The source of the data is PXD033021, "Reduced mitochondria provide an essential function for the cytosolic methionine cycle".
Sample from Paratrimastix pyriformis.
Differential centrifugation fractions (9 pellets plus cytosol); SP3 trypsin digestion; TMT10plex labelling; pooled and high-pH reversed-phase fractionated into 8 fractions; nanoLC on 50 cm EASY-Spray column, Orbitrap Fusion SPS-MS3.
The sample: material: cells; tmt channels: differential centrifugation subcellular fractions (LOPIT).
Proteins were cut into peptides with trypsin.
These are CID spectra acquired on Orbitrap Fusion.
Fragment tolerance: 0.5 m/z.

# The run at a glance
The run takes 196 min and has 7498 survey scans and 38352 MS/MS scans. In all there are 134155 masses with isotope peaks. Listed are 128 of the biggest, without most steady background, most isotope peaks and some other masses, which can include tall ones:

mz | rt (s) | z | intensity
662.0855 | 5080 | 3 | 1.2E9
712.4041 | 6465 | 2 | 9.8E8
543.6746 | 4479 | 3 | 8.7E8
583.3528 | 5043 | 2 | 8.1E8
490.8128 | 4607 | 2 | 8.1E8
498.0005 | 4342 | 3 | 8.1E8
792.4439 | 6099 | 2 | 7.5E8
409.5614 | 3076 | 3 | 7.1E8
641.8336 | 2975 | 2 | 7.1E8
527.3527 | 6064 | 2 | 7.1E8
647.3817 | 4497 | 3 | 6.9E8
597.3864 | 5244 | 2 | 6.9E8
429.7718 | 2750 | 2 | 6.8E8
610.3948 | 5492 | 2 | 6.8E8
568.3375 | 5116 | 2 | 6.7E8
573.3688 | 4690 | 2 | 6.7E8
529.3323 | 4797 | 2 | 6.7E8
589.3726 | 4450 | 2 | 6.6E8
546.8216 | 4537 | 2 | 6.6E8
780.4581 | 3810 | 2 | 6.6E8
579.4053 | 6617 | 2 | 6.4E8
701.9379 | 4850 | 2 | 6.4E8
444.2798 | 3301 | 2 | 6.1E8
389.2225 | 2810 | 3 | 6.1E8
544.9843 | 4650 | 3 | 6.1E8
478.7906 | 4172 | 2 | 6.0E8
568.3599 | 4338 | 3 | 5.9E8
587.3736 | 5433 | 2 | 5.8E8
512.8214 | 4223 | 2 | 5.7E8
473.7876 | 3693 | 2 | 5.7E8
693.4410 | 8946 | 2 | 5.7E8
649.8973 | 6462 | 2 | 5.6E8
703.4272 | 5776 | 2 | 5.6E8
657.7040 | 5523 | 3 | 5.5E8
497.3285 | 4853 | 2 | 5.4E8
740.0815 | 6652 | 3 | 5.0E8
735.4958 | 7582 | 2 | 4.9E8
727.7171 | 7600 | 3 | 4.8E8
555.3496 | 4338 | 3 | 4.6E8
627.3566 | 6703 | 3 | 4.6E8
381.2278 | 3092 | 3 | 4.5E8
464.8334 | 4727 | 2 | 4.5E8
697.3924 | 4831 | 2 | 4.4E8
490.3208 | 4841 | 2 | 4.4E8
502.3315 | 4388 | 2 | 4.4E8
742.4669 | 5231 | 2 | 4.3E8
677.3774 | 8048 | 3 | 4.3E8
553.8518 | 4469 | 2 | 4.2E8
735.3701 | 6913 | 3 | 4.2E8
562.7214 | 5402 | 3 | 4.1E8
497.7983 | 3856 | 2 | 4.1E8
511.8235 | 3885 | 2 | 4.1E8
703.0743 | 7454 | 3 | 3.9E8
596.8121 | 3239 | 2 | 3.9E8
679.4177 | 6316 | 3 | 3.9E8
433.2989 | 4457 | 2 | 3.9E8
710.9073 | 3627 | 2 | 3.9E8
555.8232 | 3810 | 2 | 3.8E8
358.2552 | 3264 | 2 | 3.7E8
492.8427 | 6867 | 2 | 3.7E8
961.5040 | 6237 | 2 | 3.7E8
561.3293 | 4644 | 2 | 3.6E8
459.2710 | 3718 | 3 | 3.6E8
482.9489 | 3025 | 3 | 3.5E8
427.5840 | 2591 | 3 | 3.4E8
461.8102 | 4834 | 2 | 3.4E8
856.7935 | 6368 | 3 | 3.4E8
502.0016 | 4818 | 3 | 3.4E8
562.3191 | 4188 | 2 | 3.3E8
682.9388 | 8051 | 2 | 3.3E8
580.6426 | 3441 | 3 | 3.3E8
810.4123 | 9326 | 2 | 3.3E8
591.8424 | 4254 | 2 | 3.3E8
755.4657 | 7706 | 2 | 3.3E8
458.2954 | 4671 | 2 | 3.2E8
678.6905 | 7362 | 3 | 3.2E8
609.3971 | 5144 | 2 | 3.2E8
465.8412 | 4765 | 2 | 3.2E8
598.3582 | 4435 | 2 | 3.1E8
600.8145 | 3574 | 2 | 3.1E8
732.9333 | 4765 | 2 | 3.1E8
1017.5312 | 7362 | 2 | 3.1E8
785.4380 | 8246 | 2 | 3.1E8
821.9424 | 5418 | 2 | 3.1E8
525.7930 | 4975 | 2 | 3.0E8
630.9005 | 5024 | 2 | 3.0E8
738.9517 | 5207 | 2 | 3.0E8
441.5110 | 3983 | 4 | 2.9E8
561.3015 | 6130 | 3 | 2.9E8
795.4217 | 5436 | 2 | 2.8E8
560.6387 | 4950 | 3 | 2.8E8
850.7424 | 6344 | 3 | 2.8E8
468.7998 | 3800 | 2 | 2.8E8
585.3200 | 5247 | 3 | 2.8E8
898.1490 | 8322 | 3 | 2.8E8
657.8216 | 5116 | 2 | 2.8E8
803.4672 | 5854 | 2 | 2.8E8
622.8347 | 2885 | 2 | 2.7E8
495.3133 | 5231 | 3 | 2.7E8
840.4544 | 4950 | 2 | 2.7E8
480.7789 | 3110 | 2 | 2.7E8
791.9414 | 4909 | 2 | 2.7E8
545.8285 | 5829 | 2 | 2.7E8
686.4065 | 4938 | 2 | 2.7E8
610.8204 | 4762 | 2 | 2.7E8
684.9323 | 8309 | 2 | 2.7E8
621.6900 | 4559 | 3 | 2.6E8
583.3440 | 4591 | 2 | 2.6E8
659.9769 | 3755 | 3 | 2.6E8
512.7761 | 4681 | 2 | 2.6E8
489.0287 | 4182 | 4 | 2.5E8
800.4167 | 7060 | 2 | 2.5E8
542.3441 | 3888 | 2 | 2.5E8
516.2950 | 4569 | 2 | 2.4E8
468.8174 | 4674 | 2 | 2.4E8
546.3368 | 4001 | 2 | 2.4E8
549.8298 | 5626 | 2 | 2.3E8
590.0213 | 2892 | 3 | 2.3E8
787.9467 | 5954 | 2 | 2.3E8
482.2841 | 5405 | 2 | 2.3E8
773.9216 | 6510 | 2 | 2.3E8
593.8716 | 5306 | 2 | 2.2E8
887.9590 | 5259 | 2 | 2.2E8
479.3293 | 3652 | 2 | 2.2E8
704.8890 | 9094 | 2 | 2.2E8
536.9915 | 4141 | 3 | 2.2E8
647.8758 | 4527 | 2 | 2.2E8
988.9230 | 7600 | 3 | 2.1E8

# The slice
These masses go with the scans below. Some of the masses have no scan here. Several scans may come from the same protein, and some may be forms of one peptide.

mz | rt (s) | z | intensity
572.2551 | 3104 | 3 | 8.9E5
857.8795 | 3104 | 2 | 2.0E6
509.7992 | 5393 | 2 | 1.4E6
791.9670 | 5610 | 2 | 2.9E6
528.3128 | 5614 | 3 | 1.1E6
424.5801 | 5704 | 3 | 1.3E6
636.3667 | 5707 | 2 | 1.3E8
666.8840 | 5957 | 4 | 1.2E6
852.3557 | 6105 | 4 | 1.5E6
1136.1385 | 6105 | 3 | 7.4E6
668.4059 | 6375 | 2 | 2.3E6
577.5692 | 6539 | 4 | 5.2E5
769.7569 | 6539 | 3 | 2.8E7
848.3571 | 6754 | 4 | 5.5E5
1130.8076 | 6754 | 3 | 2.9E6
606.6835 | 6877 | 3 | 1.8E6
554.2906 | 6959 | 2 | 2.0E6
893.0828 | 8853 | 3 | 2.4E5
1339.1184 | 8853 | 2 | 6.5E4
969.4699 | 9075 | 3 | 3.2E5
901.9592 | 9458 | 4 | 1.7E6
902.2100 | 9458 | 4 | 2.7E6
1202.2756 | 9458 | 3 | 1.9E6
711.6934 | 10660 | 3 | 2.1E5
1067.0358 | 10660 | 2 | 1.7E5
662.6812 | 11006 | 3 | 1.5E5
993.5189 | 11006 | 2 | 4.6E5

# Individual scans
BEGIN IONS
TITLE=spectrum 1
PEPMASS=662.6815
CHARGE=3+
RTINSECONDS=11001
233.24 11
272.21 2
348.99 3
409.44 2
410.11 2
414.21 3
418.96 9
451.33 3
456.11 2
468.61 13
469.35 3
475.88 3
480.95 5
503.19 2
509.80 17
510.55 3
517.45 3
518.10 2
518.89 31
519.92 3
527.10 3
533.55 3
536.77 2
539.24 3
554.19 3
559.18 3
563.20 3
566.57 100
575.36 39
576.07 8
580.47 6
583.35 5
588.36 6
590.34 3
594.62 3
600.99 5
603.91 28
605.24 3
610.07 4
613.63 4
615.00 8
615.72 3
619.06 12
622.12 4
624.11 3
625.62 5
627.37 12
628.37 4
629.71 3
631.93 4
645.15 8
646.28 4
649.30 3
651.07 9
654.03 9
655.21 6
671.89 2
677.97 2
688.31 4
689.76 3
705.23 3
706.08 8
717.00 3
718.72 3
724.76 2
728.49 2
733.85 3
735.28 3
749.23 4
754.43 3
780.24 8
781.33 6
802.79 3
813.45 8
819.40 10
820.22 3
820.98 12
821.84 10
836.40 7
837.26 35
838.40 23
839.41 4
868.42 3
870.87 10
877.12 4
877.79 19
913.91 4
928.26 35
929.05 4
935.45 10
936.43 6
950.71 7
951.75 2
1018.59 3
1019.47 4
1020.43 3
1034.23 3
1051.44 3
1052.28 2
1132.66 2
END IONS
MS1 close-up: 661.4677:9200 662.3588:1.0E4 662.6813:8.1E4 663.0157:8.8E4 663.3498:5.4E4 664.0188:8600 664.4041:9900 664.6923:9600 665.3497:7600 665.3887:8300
What each peak is:
* 233.24 = y2 +TL
* 780.24 = y7
* 837.26 = y8 +G
* 1051.44 = y10 +TI
* 836.40 = b5
* 935.45 = b6 +V
* 518.89 = b7^2 +T
* 575.36 = b8^2 +I
* 603.91 = b9^2 +G
* 820.98 = b13^2
* 877.79 = b14^2 +L
* 928.26 = b15^2 +T
* 566.57 = b8-H2O^2
* 819.40 = b5-NH3 or y8-H2O
* 838.40 = y8 M+1
* 936.43 = b6 M+1
* 1052.28 = y10 M+1
Sequence: (+229.16)-NDYTLVTIGDDGFLTL - 90%

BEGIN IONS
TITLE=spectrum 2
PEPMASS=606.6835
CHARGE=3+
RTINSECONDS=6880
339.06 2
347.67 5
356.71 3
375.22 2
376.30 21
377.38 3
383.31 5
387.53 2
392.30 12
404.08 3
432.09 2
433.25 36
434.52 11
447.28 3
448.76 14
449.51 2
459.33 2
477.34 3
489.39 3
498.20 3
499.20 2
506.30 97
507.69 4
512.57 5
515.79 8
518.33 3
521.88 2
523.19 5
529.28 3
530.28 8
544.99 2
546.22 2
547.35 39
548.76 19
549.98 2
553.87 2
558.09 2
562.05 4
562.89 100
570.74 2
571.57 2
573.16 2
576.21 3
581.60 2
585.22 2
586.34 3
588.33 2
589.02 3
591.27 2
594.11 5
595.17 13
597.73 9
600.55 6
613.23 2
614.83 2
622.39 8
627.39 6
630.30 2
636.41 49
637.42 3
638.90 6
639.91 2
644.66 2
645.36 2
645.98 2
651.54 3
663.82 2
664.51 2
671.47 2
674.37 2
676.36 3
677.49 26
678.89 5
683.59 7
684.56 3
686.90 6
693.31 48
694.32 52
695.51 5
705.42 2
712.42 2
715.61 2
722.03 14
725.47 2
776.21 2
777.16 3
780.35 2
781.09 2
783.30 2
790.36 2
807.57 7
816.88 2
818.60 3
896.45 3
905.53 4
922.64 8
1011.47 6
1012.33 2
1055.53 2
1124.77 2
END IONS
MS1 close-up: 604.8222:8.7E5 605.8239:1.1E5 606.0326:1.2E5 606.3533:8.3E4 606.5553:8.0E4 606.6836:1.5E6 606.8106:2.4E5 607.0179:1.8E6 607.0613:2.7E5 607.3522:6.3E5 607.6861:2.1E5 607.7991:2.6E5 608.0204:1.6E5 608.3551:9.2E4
What each peak is:
* 376.30 = y1 +K(+229.16)
* 433.25 = y2 +G
* 547.35 = y3 +N
* 694.32 = y4 +F
* 807.57 = y5 +I
* 922.64 = y6 +D
* 518.33 = y7^2 +I
* 498.20 = b2 +(+229.16)-MH
* 392.30 = b5^2 +ITA
* 896.45 = b6 +I
* 448.76 = b6^2
* 1011.47 = b7 +D
* 506.30 = b7^2
* 1124.77 = b8 +I
* 562.89 = b8^2
* 636.41 = b9^2 +F
* 693.31 = b10^2 +N
* 722.03 = b11^2 +G
* 677.49 = y4-NH3
* 377.38 = y1 M+1
* 695.51 = y4 M+1
* 1012.33 = b7 M+1
Sequence: (+229.16)-MHITAIDIFNGK(+229.16) - 99%

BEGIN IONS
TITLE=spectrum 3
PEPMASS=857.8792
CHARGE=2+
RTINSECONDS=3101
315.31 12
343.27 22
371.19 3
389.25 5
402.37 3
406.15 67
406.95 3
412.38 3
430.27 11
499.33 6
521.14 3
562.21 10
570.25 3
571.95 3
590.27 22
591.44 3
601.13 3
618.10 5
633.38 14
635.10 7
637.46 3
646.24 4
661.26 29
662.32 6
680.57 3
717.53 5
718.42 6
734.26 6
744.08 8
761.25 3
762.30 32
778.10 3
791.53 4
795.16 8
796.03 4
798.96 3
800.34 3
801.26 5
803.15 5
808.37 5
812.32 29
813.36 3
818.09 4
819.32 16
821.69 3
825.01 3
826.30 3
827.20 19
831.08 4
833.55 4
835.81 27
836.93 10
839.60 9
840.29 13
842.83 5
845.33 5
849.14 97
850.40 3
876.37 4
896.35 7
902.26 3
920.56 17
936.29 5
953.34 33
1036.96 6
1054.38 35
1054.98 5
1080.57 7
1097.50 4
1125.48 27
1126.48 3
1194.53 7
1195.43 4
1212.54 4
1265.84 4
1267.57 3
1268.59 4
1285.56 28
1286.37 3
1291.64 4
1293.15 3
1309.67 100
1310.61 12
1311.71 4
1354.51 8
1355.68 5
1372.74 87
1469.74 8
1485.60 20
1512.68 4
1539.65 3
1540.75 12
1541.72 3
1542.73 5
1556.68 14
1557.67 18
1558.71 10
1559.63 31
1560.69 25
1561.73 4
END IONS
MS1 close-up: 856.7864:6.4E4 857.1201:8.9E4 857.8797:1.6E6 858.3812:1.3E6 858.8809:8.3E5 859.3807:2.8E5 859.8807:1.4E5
What each peak is:
* 406.15 = y3 +C(+57.02)AR
* 521.14 = y4 +D
* 635.10 = y5 +N
* 795.16 = y6 +C(+57.02)
* 896.35 = y7 +T
* 953.34 = y8 +G
* 1054.38 = y9 +T
* 1125.48 = y10 +A
* 1285.56 = y11 +C(+57.02)
* 1372.74 = y12 +S
* 343.27 = b1 +(+229.16)-L
* 430.27 = b2 +S
* 590.27 = b3 +C(+57.02)
* 661.26 = b4 +A
* 762.30 = b5 +T
* 819.32 = b6 +G
* 920.56 = b7 +T
* 1080.57 = b8 +C(+57.02)
* 1194.53 = b9 +N
* 1309.67 = b10 +D
* 1469.74 = b11 +C(+57.02)
* 1540.75 = b12 +A
* 936.29 = y8-NH3
* 1267.57 = y11-H2O
* 1354.51 = y12-H2O
* 412.38 = b2-H2O
* 1291.64 = b10-H2O
* 315.31 = a1
* 402.37 = a2
* 562.21 = a3
* 633.38 = a4
* 1512.68 = a12
* 849.14 = prec-H2O^2
* 591.44 = b3 M+1
* 662.32 = b4 M+1
* 796.03 = y6 M+1
* 1126.48 = y10 M+1
* 1195.43 = b9 M+1
* 1286.37 = y11 M+1
* 1310.61 = b10 M+1
* 1355.68 = y12-H2O M+1
* 1541.72 = b12 M+1
Sequence: (+229.16)-LSC(+57.02)ATGTC(+57.02)NDC(+57.02)AR - 99%

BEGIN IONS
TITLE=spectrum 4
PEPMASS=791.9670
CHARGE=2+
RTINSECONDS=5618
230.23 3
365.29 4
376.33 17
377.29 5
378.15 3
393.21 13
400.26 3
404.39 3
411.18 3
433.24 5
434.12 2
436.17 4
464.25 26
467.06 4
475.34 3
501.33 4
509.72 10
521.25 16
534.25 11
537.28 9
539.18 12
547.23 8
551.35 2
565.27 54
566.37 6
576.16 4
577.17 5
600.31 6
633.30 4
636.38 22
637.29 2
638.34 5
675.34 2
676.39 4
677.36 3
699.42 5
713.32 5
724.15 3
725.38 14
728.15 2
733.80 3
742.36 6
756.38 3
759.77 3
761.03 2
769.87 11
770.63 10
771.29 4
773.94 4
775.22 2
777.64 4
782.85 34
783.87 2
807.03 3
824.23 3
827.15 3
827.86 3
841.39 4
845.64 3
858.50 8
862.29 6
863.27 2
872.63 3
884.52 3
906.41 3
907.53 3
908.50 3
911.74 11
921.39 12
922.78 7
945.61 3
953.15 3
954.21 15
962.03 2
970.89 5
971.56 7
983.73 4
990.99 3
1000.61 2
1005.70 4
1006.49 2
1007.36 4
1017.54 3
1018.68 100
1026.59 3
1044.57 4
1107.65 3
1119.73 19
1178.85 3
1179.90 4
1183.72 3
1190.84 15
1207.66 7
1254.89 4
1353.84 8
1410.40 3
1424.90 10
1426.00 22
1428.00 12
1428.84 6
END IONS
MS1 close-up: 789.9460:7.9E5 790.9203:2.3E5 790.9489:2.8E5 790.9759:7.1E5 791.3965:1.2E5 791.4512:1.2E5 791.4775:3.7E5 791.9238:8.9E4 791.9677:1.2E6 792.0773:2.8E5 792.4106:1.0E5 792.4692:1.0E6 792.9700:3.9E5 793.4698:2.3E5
What each peak is:
* 376.33 = y1 +K(+229.16)
* 539.18 = y2 +Y
* 638.34 = y3 +V
* 725.38 = y4 +S
* 921.39 = y6 +PV
* 1018.68 = y7 +P
* 509.72 = y7^2
* 1119.73 = y8 +T
* 1190.84 = y9 +A
* 393.21 = b1 +(+229.16)-Y
* 464.25 = b2 +A
* 565.27 = b3 +T
* 858.50 = b6 +PPV
* 945.61 = b7 +S
* 1044.57 = b8 +V
* 1207.66 = b9 +Y
* 521.25 = y2-H2O
* 1000.61 = y7-H2O
* 547.23 = b3-H2O
* 1026.59 = b8-H2O
* 365.29 = a1
* 436.17 = a2
* 537.28 = a3
* 782.85 = prec-H2O^2
* 377.29 = y1 M+1
* 566.37 = b3 M+1
Sequence: (+229.16)-YATPPVSVYK(+229.16) - 99%

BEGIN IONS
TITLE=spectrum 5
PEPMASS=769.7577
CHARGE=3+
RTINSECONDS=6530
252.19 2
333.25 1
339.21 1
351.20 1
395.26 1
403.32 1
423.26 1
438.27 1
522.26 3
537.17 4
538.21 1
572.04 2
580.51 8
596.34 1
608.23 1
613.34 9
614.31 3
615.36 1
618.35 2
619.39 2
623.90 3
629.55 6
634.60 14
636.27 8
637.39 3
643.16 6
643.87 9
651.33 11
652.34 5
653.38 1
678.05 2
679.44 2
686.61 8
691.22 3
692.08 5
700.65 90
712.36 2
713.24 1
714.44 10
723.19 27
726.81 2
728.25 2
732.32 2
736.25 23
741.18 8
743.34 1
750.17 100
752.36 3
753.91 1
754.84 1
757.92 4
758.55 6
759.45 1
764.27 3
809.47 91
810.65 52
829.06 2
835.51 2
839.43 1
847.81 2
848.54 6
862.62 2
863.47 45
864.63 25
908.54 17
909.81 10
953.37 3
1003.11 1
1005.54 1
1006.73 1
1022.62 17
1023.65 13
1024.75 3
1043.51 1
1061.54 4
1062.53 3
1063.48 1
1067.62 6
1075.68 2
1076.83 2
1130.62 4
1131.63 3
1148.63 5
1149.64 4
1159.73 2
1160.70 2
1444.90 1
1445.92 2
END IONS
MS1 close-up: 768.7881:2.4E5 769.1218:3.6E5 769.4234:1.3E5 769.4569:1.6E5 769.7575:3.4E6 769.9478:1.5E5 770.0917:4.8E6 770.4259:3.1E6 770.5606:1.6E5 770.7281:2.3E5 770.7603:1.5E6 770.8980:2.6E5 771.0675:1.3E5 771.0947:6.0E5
What each peak is:
* 613.34 = y5
* 809.47 = y7 +PV
* 908.54 = y8 +V
* 1022.62 = y9 +N
* 580.51 = y10^2 +H
* 623.90 = y11^2 +S
* 723.19 = y13^2 +PT
* 522.26 = b2 +(+229.16)-YE
* 651.33 = b3 +E
* 863.47 = b5 +LV
* 1061.54 = b7 +PT
* 1148.63 = b8 +S
* 700.65 = b10^2 +HN
* 750.17 = b11^2 +V
* 1130.62 = b8-H2O
* 634.60 = b9-H2O^2
* 741.18 = b11-H2O^2
* 614.31 = y5 M+1
* 652.34 = b3 M+1
* 810.65 = y7 M+1
* 864.63 = b5 M+1
* 1023.65 = y9 M+1
* 1062.53 = b7 M+1
* 1131.63 = b8-H2O M+1
* 1149.64 = b8 M+1
Sequence: (+229.16)-YEELVPTSHNVPVPIVER - 99%

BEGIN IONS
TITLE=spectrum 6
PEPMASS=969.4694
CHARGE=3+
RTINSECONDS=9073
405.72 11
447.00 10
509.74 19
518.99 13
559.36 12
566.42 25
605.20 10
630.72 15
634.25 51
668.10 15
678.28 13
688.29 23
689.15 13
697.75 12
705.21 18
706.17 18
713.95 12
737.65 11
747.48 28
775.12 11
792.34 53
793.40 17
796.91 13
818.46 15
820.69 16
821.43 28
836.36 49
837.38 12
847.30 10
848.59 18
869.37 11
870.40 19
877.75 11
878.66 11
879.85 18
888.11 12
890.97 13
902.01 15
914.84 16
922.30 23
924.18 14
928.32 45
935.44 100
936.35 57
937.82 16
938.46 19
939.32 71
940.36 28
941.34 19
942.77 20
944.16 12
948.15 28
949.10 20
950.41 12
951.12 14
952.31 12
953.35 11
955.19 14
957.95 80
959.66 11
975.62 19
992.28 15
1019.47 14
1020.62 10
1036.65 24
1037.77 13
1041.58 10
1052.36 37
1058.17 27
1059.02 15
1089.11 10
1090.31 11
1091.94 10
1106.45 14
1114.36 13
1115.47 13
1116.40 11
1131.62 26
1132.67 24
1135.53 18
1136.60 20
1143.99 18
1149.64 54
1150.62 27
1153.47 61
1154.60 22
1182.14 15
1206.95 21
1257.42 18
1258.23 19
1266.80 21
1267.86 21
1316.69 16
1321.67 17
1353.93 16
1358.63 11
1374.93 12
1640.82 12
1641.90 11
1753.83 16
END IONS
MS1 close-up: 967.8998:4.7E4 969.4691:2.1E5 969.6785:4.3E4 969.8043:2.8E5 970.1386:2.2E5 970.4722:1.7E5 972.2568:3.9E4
Compared with scan 1, this peptide measures about 920.36 Da heavier. Shared peaks include scan 1's b5, b6 and b15^2. Moved by the same mass: scan 1's y2 to 1153.47 (y10 here).
What each peak is:
* 634.25 = y5
* 705.21 = y6 +A
* 792.34 = y7 +S
* 939.32 = y8 +M(+15.99)
* 1052.36 = y9 +L
* 1153.47 = y10 +T
* 879.85 = y16^2
* 836.36 = b5
* 935.44 = b6 +V
* 1149.64 = b8 +TI
* 1321.67 = b10 +GD
* 747.48 = b12^2 +DG
* 1640.82 = b13 +F
* 1753.83 = b14 +L
* 928.32 = b15^2 +T
* 1058.17 = b17^2 +LM(+15.99)
* 688.29 = y6-NH3
* 922.30 = y8-NH3
* 605.20 = b3-NH3
* 1019.47 = b7-NH3
* 1131.62 = b8-H2O
* 975.62 = b16-H2O^2
* 689.15 = y6-NH3 M+1
* 837.38 = b5 M+1
* 936.35 = b6 M+1
* 940.36 = y8 M+1
* 1020.62 = b7-NH3 M+1
* 1150.62 = b8 M+1
* 1154.60 = y10 M+1
* 1641.90 = b13 M+1
Sequence: (+229.16)-NDYTLVTIGDDGFLTLM(+15.99)SADNETR - 99%

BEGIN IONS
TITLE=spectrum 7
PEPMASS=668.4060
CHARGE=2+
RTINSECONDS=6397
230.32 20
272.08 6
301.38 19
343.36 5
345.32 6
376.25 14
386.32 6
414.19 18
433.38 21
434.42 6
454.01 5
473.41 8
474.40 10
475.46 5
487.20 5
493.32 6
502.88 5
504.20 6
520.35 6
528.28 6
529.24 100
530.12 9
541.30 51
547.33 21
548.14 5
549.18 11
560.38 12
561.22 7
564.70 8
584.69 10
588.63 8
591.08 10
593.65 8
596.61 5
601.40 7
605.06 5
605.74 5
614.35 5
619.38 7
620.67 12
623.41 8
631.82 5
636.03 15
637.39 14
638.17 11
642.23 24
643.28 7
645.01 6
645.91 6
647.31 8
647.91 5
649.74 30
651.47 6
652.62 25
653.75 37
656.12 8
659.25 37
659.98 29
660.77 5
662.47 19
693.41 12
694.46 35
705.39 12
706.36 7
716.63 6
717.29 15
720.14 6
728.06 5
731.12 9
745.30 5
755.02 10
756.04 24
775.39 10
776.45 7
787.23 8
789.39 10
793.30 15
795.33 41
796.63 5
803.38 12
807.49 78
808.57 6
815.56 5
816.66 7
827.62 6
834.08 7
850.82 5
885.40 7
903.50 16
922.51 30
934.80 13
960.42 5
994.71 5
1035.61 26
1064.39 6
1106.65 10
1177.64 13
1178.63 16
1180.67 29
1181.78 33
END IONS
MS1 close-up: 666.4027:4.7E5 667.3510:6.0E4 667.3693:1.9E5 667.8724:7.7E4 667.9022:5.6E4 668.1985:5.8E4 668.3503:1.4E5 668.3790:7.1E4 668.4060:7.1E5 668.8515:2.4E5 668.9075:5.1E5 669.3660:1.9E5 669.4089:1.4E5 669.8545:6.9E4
Relative to scan 2, the neutral mass is about 482.23 Da lighter. The peaks in common include scan 2's y1, y2, y3, y4, y5 and y6. Shifted by that mass: scan 2's b6 to 414.19 (b2 here), b7 to 529.24 (b3 here), b8 to 642.23 (b4 here).
What each peak is:
* 376.25 = y1 +K(+229.16)
* 433.38 = y2 +G
* 547.33 = y3 +N
* 694.46 = y4 +F
* 807.49 = y5 +I
* 922.51 = y6 +D
* 1035.61 = y7 +I
* 301.38 = b1 +(+229.16)-A
* 414.19 = b2 +I
* 529.24 = b3 +D
* 642.23 = b4 +I
* 789.39 = b5 +F
* 903.50 = b6 +N
* 960.42 = b7 +G
* 885.40 = b6-H2O
* 386.32 = a2
* 659.25 = prec-H2O^2
* 434.42 = y2 M+1
* 530.12 = b3 M+1
* 548.14 = y3 M+1
* 643.28 = b4 M+1
* 808.57 = y5 M+1
Sequence: (+229.16)-AIDIFNGK(+229.16) - 99%

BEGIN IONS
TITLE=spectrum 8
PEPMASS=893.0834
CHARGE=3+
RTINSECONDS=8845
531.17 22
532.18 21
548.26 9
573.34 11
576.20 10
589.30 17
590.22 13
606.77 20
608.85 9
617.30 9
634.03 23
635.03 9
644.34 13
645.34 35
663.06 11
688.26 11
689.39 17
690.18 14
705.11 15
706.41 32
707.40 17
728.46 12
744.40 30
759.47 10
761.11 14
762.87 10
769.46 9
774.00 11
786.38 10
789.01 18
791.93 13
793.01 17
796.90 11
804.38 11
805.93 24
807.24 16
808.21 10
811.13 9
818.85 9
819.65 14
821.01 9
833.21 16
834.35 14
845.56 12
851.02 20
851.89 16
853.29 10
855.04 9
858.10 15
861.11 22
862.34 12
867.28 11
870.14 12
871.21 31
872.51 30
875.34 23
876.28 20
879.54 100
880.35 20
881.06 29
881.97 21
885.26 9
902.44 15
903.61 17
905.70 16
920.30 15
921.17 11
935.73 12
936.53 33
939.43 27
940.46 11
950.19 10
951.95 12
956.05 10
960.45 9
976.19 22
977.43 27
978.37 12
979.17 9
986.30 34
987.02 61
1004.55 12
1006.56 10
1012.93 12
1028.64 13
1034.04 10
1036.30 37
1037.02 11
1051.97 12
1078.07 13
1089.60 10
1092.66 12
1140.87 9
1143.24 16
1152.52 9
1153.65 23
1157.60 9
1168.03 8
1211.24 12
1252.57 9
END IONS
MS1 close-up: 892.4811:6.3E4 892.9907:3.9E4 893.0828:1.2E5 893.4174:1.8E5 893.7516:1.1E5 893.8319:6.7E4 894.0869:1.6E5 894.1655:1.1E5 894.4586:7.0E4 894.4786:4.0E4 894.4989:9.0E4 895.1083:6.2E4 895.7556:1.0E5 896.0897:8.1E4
Relative to scan 6, this peptide measures about 229.16 Da lighter. Shared peaks include scan 6's y8, y10 and y16^2.
What each peak is:
* 939.43 = y8
* 1153.65 = y10 +TL
* 851.02 = y15^2
* 879.54 = y16^2 +G
* 986.30 = y18^2 +TI
* 1036.30 = y19^2 +V
* 1143.24 = y21^2 +TL
* 977.43 = b9
* 870.14 = b16^2
* 706.41 = b6 or b13^2
* 1092.66 = y20^2 or b10
* 940.46 = y8 M+1
* 978.37 = b9 M+1
Sequence: NDYTLVTIGDDGFLTLM(+15.99)SADNETR - 99%

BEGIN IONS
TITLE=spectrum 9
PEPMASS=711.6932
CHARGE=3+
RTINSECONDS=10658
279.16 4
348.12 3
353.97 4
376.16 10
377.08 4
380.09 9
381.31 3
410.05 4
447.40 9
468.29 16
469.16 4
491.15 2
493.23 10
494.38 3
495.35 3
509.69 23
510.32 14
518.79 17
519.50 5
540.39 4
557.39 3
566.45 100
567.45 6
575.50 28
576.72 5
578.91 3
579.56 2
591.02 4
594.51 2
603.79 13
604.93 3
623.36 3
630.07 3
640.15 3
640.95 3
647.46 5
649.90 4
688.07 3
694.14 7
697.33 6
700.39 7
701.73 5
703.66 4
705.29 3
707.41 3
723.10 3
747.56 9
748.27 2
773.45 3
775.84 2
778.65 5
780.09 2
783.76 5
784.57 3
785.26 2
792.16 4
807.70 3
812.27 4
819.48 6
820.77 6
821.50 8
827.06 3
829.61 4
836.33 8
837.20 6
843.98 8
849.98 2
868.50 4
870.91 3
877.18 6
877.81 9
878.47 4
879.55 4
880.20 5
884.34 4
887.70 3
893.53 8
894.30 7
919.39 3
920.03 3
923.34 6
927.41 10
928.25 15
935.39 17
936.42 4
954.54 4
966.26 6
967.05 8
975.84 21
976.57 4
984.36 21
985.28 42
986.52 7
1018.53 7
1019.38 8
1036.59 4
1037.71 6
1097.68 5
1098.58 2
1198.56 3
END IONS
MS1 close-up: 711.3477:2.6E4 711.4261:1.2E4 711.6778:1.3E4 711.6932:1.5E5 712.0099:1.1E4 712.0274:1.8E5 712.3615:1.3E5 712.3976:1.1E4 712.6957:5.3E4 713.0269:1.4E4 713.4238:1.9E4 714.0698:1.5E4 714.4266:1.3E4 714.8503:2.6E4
Against scan 6, this peptide measures about 773.33 Da lighter. The peaks in common include that scan's b5, b6, b12^2 and b15^2. Shifted by that mass: scan 6's y10 to 380.09 (y3 here).
What each peak is:
* 380.09 = y3 +TLM(+15.99)
* 493.23 = y4 +L
* 697.33 = y6 +GF
* 812.27 = y7 +D
* 927.41 = y8 +D
* 984.36 = y9 +G
* 1198.56 = y11 +TI
* 836.33 = b5
* 935.39 = b6 +V
* 468.29 = b6^2
* 518.79 = b7^2 +T
* 575.50 = b8^2 +I
* 603.79 = b9^2 +G
* 747.56 = b12^2 +DDG
* 877.81 = b14^2 +FL
* 928.25 = b15^2 +T
* 566.45 = b8-H2O^2
* 494.38 = y4 M+1
* 936.42 = b6 M+1
Sequence: (+229.16)-NDYTLVTIGDDGFLTLM(+15.99) - 90%

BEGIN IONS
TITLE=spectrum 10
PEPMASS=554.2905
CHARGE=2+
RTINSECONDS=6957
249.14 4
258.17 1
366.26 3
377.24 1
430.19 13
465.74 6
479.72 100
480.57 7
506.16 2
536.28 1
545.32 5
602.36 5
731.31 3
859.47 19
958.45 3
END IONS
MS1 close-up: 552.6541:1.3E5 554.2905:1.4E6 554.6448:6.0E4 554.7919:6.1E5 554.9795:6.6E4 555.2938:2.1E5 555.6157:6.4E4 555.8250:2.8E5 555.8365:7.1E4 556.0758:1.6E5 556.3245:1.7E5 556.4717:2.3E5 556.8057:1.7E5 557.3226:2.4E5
What each peak is:
* 249.14 = y2 +VM
* 377.24 = y3 +Q
* 506.16 = y4 +E
* 602.36 = b4
* 731.31 = b5 +E
* 859.47 = b6 +Q
* 958.45 = b7 +V
* 545.32 = prec-H2O^2
Sequence: (+229.16)-AMGIEQVM - 99%

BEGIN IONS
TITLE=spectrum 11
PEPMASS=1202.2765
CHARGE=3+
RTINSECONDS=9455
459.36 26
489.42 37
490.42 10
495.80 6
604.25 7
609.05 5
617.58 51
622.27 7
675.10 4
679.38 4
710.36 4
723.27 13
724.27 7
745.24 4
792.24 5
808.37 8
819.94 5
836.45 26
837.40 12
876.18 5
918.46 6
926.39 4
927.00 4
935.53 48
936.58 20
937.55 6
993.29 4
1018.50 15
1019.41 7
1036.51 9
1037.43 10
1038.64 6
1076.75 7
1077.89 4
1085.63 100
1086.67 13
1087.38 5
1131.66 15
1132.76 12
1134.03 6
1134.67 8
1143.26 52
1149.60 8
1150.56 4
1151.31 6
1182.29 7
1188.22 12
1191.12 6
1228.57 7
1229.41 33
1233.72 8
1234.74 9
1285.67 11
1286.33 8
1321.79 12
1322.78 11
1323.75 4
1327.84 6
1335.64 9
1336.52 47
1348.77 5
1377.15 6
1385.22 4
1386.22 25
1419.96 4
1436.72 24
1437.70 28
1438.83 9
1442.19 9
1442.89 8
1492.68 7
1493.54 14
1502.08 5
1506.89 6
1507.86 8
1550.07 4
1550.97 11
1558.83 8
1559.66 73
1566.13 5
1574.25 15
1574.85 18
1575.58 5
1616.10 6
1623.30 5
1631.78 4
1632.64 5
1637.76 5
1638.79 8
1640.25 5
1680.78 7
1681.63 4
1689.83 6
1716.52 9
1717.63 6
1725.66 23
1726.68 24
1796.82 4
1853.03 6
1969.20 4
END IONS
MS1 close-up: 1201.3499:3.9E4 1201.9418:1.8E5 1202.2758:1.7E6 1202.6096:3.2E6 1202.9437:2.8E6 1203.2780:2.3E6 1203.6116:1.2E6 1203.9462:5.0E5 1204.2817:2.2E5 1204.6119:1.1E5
Relative to scan 6, this peptide measures about 698.42 Da heavier. Shared peaks include scan 6's b5, b6, b8 and b10. Moved by the same mass, divided by the ion's charge: scan 6's y8 to 1637.76 (y12 here), y16^2 to 1228.57 (y20^2 here).
What each peak is:
* 489.42 = y2 +LK(+229.16)
* 495.80 = y6^2
* 1233.72 = y8 +NE
* 617.58 = y8^2
* 1348.77 = y9 +D
* 1506.89 = y11 +SA
* 1637.76 = y12 +M
* 1228.57 = y20^2
* 1335.64 = y22^2 +TI
* 1385.22 = y23^2 +V
* 1442.19 = y24^2 +L
* 1574.25 = y26^2 +YT
* 459.36 = b2 +(+229.16)-ND
* 622.27 = b3 +Y
* 723.27 = b4 +T
* 836.45 = b5 +L
* 935.53 = b6 +V
* 1036.51 = b7 +T
* 1149.60 = b8 +I
* 1321.79 = b10 +GD
* 1493.54 = b12 +DG
* 1558.83 = b26^2
* 1018.50 = b7-H2O
* 1131.66 = b8-H2O
* 1234.74 = b21-H2O^2
* 808.37 = a5
* 1436.72 = b11 or b24^2
* 490.42 = y2 M+1
* 724.27 = b4 M+1
* 837.40 = b5 M+1
* 936.58 = b6 M+1
* 1019.41 = b7-H2O M+1
* 1132.76 = b8-H2O M+1
* 1150.56 = b8 M+1
* 1322.78 = b10 M+1
Sequence: (+229.16)-NDYTLVTIGDDGFLTLMSADNETREDLK(+229.16) - 99%

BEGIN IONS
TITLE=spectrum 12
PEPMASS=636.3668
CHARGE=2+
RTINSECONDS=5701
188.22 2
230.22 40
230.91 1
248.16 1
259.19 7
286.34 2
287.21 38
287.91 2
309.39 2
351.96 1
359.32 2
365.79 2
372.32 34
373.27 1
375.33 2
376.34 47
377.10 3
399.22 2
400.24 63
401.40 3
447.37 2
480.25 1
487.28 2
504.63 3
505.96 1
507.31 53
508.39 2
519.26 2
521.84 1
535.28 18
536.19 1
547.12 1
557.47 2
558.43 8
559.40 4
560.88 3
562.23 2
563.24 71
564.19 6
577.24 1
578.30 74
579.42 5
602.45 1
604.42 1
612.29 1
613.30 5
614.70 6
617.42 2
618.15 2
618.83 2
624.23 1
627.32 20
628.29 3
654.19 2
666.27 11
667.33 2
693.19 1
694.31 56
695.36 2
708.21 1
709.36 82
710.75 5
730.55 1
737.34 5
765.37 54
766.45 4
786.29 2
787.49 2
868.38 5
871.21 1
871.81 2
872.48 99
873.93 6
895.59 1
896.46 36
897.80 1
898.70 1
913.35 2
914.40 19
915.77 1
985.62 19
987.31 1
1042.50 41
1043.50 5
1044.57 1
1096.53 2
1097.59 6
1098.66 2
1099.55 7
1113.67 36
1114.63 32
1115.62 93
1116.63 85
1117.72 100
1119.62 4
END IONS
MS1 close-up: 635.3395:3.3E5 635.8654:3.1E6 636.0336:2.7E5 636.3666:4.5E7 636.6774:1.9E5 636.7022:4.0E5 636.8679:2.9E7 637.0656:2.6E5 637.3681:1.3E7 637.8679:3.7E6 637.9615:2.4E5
What each peak is:
* 376.34 = y1 +K(+229.16)
* 507.31 = y2 +M
* 578.30 = y3 +A
* 709.36 = y4 +M
* 872.48 = y5 +Y
* 985.62 = y6 +L
* 287.21 = b1 +(+229.16)-G
* 400.24 = b2 +L
* 563.24 = b3 +Y
* 694.31 = b4 +M
* 765.37 = b5 +A
* 896.46 = b6 +M
* 359.32 = y1-NH3
* 259.19 = a1
* 372.32 = a2
* 535.28 = a3
* 666.27 = a4
* 627.32 = prec-H2O^2
* 401.40 = b2 M+1
* 508.39 = y2 M+1
* 564.19 = b3 M+1
* 579.42 = y3 M+1
* 695.36 = b4 M+1
* 766.45 = b5 M+1
Sequence: (+229.16)-GLYMAMK(+229.16) - 99%

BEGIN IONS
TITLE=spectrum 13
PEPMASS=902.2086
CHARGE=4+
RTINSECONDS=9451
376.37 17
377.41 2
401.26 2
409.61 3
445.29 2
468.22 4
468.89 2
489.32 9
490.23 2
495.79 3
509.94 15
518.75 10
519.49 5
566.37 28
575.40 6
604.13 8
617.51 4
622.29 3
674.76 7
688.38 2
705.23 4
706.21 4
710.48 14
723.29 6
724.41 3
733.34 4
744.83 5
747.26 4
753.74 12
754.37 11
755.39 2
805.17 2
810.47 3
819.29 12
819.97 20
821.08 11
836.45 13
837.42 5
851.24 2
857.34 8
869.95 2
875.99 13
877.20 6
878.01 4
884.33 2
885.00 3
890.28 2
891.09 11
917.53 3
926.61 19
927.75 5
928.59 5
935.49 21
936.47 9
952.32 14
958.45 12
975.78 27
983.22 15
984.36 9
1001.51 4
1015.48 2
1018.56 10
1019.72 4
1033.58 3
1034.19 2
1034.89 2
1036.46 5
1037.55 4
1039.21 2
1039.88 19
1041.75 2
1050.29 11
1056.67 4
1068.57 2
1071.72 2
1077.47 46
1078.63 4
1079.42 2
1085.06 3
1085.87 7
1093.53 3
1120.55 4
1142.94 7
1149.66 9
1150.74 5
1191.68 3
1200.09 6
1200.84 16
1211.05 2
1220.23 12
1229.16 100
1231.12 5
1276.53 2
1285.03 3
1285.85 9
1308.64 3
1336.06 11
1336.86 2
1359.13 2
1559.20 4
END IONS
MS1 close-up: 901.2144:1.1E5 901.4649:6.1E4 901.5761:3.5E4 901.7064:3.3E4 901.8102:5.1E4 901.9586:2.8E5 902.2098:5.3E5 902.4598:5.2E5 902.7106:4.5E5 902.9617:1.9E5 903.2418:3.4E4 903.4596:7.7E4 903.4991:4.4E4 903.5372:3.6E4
What each peak is:
* 376.37 = y1 +K(+229.16)
* 489.32 = y2 +L
* 733.34 = y4 +ED
* 710.48 = y10^2
* 875.99 = y13^2 +LMS
* 926.61 = y14^2 +T
* 983.22 = y15^2 +L
* 1056.67 = y16^2 +F
* 1200.09 = y19^2 +DDG
* 857.34 = y21^3 +IG
* 1336.06 = y22^2 +T
* 891.09 = y22^3
* 622.29 = b3 +(+229.16)-NDY
* 723.29 = b4 +T
* 836.45 = b5 +L
* 935.49 = b6 +V
* 1036.46 = b7 +T
* 518.75 = b7^2
* 1149.66 = b8 +I
* 1050.29 = b17^2
* 1093.53 = b18^2 +S
* 1077.47 = b27^3
* 1018.56 = b7-H2O
* 975.78 = b16-H2O^2
* 377.41 = y1 M+1
* 490.23 = y2 M+1
* 724.41 = b4 M+1
* 837.42 = b5 M+1
* 936.47 = b6 M+1
* 1019.72 = b7-H2O M+1
* 1150.74 = b8 M+1
Sequence: (+229.16)-NDYTLVTIGDDGFLTLMSADNETREDLK(+229.16) at M+1 - 90%

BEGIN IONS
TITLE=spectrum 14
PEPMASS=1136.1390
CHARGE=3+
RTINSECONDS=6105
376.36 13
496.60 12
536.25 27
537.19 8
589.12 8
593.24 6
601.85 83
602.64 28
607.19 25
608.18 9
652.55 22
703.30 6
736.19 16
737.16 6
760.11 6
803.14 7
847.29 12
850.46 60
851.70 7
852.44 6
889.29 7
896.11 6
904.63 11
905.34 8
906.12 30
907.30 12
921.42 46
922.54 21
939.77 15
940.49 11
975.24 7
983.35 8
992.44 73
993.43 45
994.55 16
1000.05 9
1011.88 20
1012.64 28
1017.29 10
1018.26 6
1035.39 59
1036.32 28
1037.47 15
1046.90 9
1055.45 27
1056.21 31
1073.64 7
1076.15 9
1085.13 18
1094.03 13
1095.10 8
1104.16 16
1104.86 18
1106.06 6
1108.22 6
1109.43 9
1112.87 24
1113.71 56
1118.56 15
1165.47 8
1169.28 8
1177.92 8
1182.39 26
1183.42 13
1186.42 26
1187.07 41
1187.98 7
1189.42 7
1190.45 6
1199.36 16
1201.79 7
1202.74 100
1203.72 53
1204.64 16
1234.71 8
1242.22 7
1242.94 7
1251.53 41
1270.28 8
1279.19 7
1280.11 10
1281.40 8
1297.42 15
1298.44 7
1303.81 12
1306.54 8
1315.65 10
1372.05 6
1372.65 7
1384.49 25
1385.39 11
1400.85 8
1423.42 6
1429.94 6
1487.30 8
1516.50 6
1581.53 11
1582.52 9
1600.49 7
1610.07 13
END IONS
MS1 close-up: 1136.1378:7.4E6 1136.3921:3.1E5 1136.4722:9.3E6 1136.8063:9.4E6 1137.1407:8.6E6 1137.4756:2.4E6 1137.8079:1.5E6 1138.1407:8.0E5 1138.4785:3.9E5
What each peak is:
* 376.36 = y1 +K(+229.16)
* 536.25 = y2 +C(+57.02)
* 607.19 = y3 +A
* 736.19 = y4 +E
* 850.46 = y5 +N
* 921.42 = y6 +A
* 992.44 = y7 +A
* 1202.74 = y9 +PI
* 601.85 = y9^2
* 1303.81 = y10 +T
* 652.55 = y10^2
* 847.29 = y14^2
* 904.63 = y15^2 +D
* 983.35 = y17^2 +SA
* 1011.88 = y18^2 +G
* 1055.45 = y19^2 +S
* 1112.87 = y20^2 +D
* 1186.42 = y21^2 +F
* 1251.53 = y22^2 +E
* 1372.05 = y24^2 +NQ
* 1429.94 = y25^2 +D
* 1487.30 = y26^2 +D
* 906.12 = b7
* 1035.39 = b8 +E
* 1182.39 = b9 +F
* 1297.42 = b10 +D
* 1384.49 = b11 +S
* 1400.85 = b26^2
* 1104.16 = y20-H2O^2
* 1242.22 = y22-H2O^2
* 889.29 = b7-NH3
* 1017.29 = b8-H2O
* 1423.42 = b12-H2O
* 1581.53 = b14-H2O
* 1094.03 = b20-H2O^2
* 537.19 = y2 M+1
* 608.18 = y3 M+1
* 737.16 = y4 M+1
* 907.30 = b7 M+1
* 922.54 = y6 M+1
* 993.43 = y7 M+1
* 1036.32 = b8 M+1
* 1183.42 = b9 M+1
* 1203.72 = y9 M+1
* 1298.44 = b10 M+1
* 1385.39 = b11 M+1
* 1582.52 = b14-H2O M+1
Sequence: (+42.01)-M(+15.99)EDDDNQEFDSGSADSSNTTPIAANEAC(+57.02)K(+229.16) - 99%

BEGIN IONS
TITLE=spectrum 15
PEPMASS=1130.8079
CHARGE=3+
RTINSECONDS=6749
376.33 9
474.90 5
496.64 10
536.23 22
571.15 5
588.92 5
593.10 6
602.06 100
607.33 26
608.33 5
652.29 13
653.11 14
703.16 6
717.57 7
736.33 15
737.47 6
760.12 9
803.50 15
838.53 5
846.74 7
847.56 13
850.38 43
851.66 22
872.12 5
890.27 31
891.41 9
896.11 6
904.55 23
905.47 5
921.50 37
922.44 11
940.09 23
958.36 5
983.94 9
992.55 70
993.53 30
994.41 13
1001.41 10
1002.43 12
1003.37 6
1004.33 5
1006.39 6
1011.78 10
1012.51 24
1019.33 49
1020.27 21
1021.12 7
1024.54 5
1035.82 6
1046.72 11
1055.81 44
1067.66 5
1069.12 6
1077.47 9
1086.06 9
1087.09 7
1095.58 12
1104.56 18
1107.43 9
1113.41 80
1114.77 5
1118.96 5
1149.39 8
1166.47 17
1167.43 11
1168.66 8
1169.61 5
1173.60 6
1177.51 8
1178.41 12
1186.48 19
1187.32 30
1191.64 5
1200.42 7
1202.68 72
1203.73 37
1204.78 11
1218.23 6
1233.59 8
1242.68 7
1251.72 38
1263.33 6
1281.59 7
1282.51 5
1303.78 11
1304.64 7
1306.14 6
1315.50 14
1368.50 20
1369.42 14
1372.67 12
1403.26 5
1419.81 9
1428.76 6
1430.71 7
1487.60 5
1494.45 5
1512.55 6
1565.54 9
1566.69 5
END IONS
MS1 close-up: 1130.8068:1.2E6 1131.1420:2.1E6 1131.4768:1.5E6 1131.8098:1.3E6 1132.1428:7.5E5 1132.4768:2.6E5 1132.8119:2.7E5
Relative to scan 14, the neutral mass is about 15.99 Da lighter. Shared peaks include that scan's y5, y6, y7, y9, y9^2, y10, y19^2 and y21^2. Shifted by that mass: scan 14's b7 to 890.27, b8 to 1019.33, b9 to 1166.47, b10 to 1281.59, b11 to 1368.50.
What each peak is:
* 376.33 = y1 +K(+229.16)
* 536.23 = y2 +C(+57.02)
* 607.33 = y3 +A
* 736.33 = y4 +E
* 850.38 = y5 +N
* 921.50 = y6 +A
* 992.55 = y7 +A
* 1202.68 = y9 +PI
* 602.06 = y9^2
* 1303.78 = y10 +T
* 760.12 = y12^2 +NT
* 803.50 = y13^2 +S
* 940.09 = y16^2 +ADS
* 983.94 = y17^2 +S
* 1055.81 = y19^2 +SG
* 1113.41 = y20^2 +D
* 1186.48 = y21^2 +F
* 1315.50 = y23^2 +QE
* 890.27 = b7
* 1019.33 = b8 +E
* 1166.47 = b9 +F
* 1281.59 = b10 +D
* 1368.50 = b11 +S
* 1512.55 = b13 +GS
* 1046.72 = y19-H2O^2
* 1306.14 = y23-H2O^2
* 1001.41 = b8-H2O
* 1149.39 = b9-NH3
* 1494.45 = b13-H2O
* 1565.54 = b14-H2O
* 1086.06 = b20-H2O^2
* 904.55 = y15^2 or y6-NH3
* 608.33 = y3 M+1
* 737.47 = y4 M+1
* 891.41 = b7 M+1
* 922.44 = y6 M+1
* 993.53 = y7 M+1
* 1020.27 = b8 M+1
* 1167.43 = b9 M+1
* 1203.73 = y9 M+1
* 1282.51 = b10 M+1
* 1304.64 = y10 M+1
* 1369.42 = b11 M+1
* 1566.69 = b14-H2O M+1
Sequence: (+42.01)-MEDDDNQEFDSGSADSSNTTPIAANEAC(+57.02)K(+229.16) - 99%

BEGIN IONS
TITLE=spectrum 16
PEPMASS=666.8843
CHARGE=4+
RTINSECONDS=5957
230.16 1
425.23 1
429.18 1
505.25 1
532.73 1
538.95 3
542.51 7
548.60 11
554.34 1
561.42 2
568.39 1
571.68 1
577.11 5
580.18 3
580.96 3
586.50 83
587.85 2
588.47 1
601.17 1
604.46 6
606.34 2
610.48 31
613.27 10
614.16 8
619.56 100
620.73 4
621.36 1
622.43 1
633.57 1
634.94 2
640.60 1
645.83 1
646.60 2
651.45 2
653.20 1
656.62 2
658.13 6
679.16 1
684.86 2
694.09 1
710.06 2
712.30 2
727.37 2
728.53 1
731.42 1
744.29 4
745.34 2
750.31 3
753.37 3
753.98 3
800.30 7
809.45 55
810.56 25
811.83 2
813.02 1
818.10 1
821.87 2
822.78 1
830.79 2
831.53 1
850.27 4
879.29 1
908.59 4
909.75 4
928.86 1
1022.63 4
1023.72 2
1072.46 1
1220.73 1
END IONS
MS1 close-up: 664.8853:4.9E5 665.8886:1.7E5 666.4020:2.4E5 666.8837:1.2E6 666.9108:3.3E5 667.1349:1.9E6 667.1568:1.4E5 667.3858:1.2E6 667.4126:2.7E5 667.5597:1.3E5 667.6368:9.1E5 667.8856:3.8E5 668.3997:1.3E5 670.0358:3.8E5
Against scan 5, this peptide measures about 357.26 Da heavier. The peaks in common include scan 5's y5, y7, y8, y9 and y10^2.
What each peak is:
* 613.27 = y5
* 809.45 = y7 +PV
* 908.59 = y8 +V
* 1022.63 = y9 +N
* 580.18 = y10^2 +H
* 750.31 = b2 +(+229.16)-K(+229.16)Y
* 561.42 = b5^2 +EEL
* 710.06 = b8^2 +VPT
* 753.37 = b9^2 +S
* 821.87 = b10^2 +H
* 548.60 = b10^3
* 586.50 = b11^3 +N
* 619.56 = b12^3 +V
* 684.86 = b14^3 +PV
* 810.56 = y7 M+1
* 1023.72 = y9 M+1
Sequence: (+229.16)-K(+229.16)YEELVPTSHNVPVPIVER - 99%

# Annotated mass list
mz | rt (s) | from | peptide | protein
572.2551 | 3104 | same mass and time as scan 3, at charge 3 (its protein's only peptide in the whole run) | (+229.16)-LSC(+57.02)ATGTC(+57.02)NDC(+57.02)AR | ADP-ribosylation factor 1 (A0ABQ8UMD0) (rests on one peptide)
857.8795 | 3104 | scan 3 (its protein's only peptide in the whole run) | (+229.16)-LSC(+57.02)ATGTC(+57.02)NDC(+57.02)AR | ADP-ribosylation factor 1 (A0ABQ8UMD0) (rests on one peptide)
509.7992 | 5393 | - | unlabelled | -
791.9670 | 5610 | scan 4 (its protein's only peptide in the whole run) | (+229.16)-YATPPVSVYK(+229.16) | Uncharacterized protein (A0ABQ8UGD1) (rests on one peptide)
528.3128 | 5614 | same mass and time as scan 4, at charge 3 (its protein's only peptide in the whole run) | (+229.16)-YATPPVSVYK(+229.16) | Uncharacterized protein (A0ABQ8UGD1) (rests on one peptide)
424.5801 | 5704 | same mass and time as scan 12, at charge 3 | (+229.16)-GLYMAMK(+229.16) | Eukaryotic translation initiation factor 5A (A0ABQ8UHU4)
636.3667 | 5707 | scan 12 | (+229.16)-GLYMAMK(+229.16) | Eukaryotic translation initiation factor 5A (A0ABQ8UHU4)
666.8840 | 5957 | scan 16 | (+229.16)-K(+229.16)YEELVPTSHNVPVPIVER | Eukaryotic translation initiation factor 5A (A0ABQ8UHU4)
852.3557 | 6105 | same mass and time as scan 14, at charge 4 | (+42.01)-M(+15.99)EDDDNQEFDSGSADSSNTTPIAANEAC(+57.02)K(+229.16) | Eukaryotic translation initiation factor 5A (A0ABQ8UHU4)
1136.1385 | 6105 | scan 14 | (+42.01)-M(+15.99)EDDDNQEFDSGSADSSNTTPIAANEAC(+57.02)K(+229.16) | Eukaryotic translation initiation factor 5A (A0ABQ8UHU4)
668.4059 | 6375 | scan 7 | (+229.16)-AIDIFNGK(+229.16) | Eukaryotic translation initiation factor 5A (A0ABQ8UHU4)
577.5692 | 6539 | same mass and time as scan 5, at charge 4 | (+229.16)-YEELVPTSHNVPVPIVER | Eukaryotic translation initiation factor 5A (A0ABQ8UHU4)
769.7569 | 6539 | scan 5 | (+229.16)-YEELVPTSHNVPVPIVER | Eukaryotic translation initiation factor 5A (A0ABQ8UHU4)
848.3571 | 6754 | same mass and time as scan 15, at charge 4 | (+42.01)-MEDDDNQEFDSGSADSSNTTPIAANEAC(+57.02)K(+229.16) | Eukaryotic translation initiation factor 5A (A0ABQ8UHU4)
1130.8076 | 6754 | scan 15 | (+42.01)-MEDDDNQEFDSGSADSSNTTPIAANEAC(+57.02)K(+229.16) | Eukaryotic translation initiation factor 5A (A0ABQ8UHU4)
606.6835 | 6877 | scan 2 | (+229.16)-MHITAIDIFNGK(+229.16) | Eukaryotic translation initiation factor 5A (A0ABQ8UHU4)
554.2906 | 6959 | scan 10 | (+229.16)-AMGIEQVM | Eukaryotic translation initiation factor 5A (A0ABQ8UHU4)
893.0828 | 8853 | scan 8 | NDYTLVTIGDDGFLTLM(+15.99)SADNETR | Eukaryotic translation initiation factor 5A (A0ABQ8UHU4)
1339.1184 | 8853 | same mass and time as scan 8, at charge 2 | NDYTLVTIGDDGFLTLM(+15.99)SADNETR | Eukaryotic translation initiation factor 5A (A0ABQ8UHU4)
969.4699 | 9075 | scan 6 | (+229.16)-NDYTLVTIGDDGFLTLM(+15.99)SADNETR | Eukaryotic translation initiation factor 5A (A0ABQ8UHU4)
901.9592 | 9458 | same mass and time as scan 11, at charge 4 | (+229.16)-NDYTLVTIGDDGFLTLMSADNETREDLK(+229.16) | Eukaryotic translation initiation factor 5A (A0ABQ8UHU4)
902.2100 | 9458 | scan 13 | (+229.16)-NDYTLVTIGDDGFLTLMSADNETREDLK(+229.16) at M+1 | Eukaryotic translation initiation factor 5A (A0ABQ8UHU4)
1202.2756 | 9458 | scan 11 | (+229.16)-NDYTLVTIGDDGFLTLMSADNETREDLK(+229.16) | Eukaryotic translation initiation factor 5A (A0ABQ8UHU4)
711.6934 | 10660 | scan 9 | (+229.16)-NDYTLVTIGDDGFLTLM(+15.99) | Eukaryotic translation initiation factor 5A (A0ABQ8UHU4)
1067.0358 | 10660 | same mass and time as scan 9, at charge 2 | (+229.16)-NDYTLVTIGDDGFLTLM(+15.99) | Eukaryotic translation initiation factor 5A (A0ABQ8UHU4)
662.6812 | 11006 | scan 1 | (+229.16)-NDYTLVTIGDDGFLTL | Eukaryotic translation initiation factor 5A (A0ABQ8UHU4)
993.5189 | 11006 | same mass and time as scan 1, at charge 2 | (+229.16)-NDYTLVTIGDDGFLTL | Eukaryotic translation initiation factor 5A (A0ABQ8UHU4)

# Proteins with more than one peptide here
- Scans 1, 2, 5, 6, 7, 8, 9, 10, 11, 12, 13, 14, 15 and 16: 11 peptides of Eukaryotic translation initiation factor 5A (PAPYR_5314, A0ABQ8UHU4). These scans cover residues 1-29, 31-37, 59-117 and 148-155 of its 161 residues.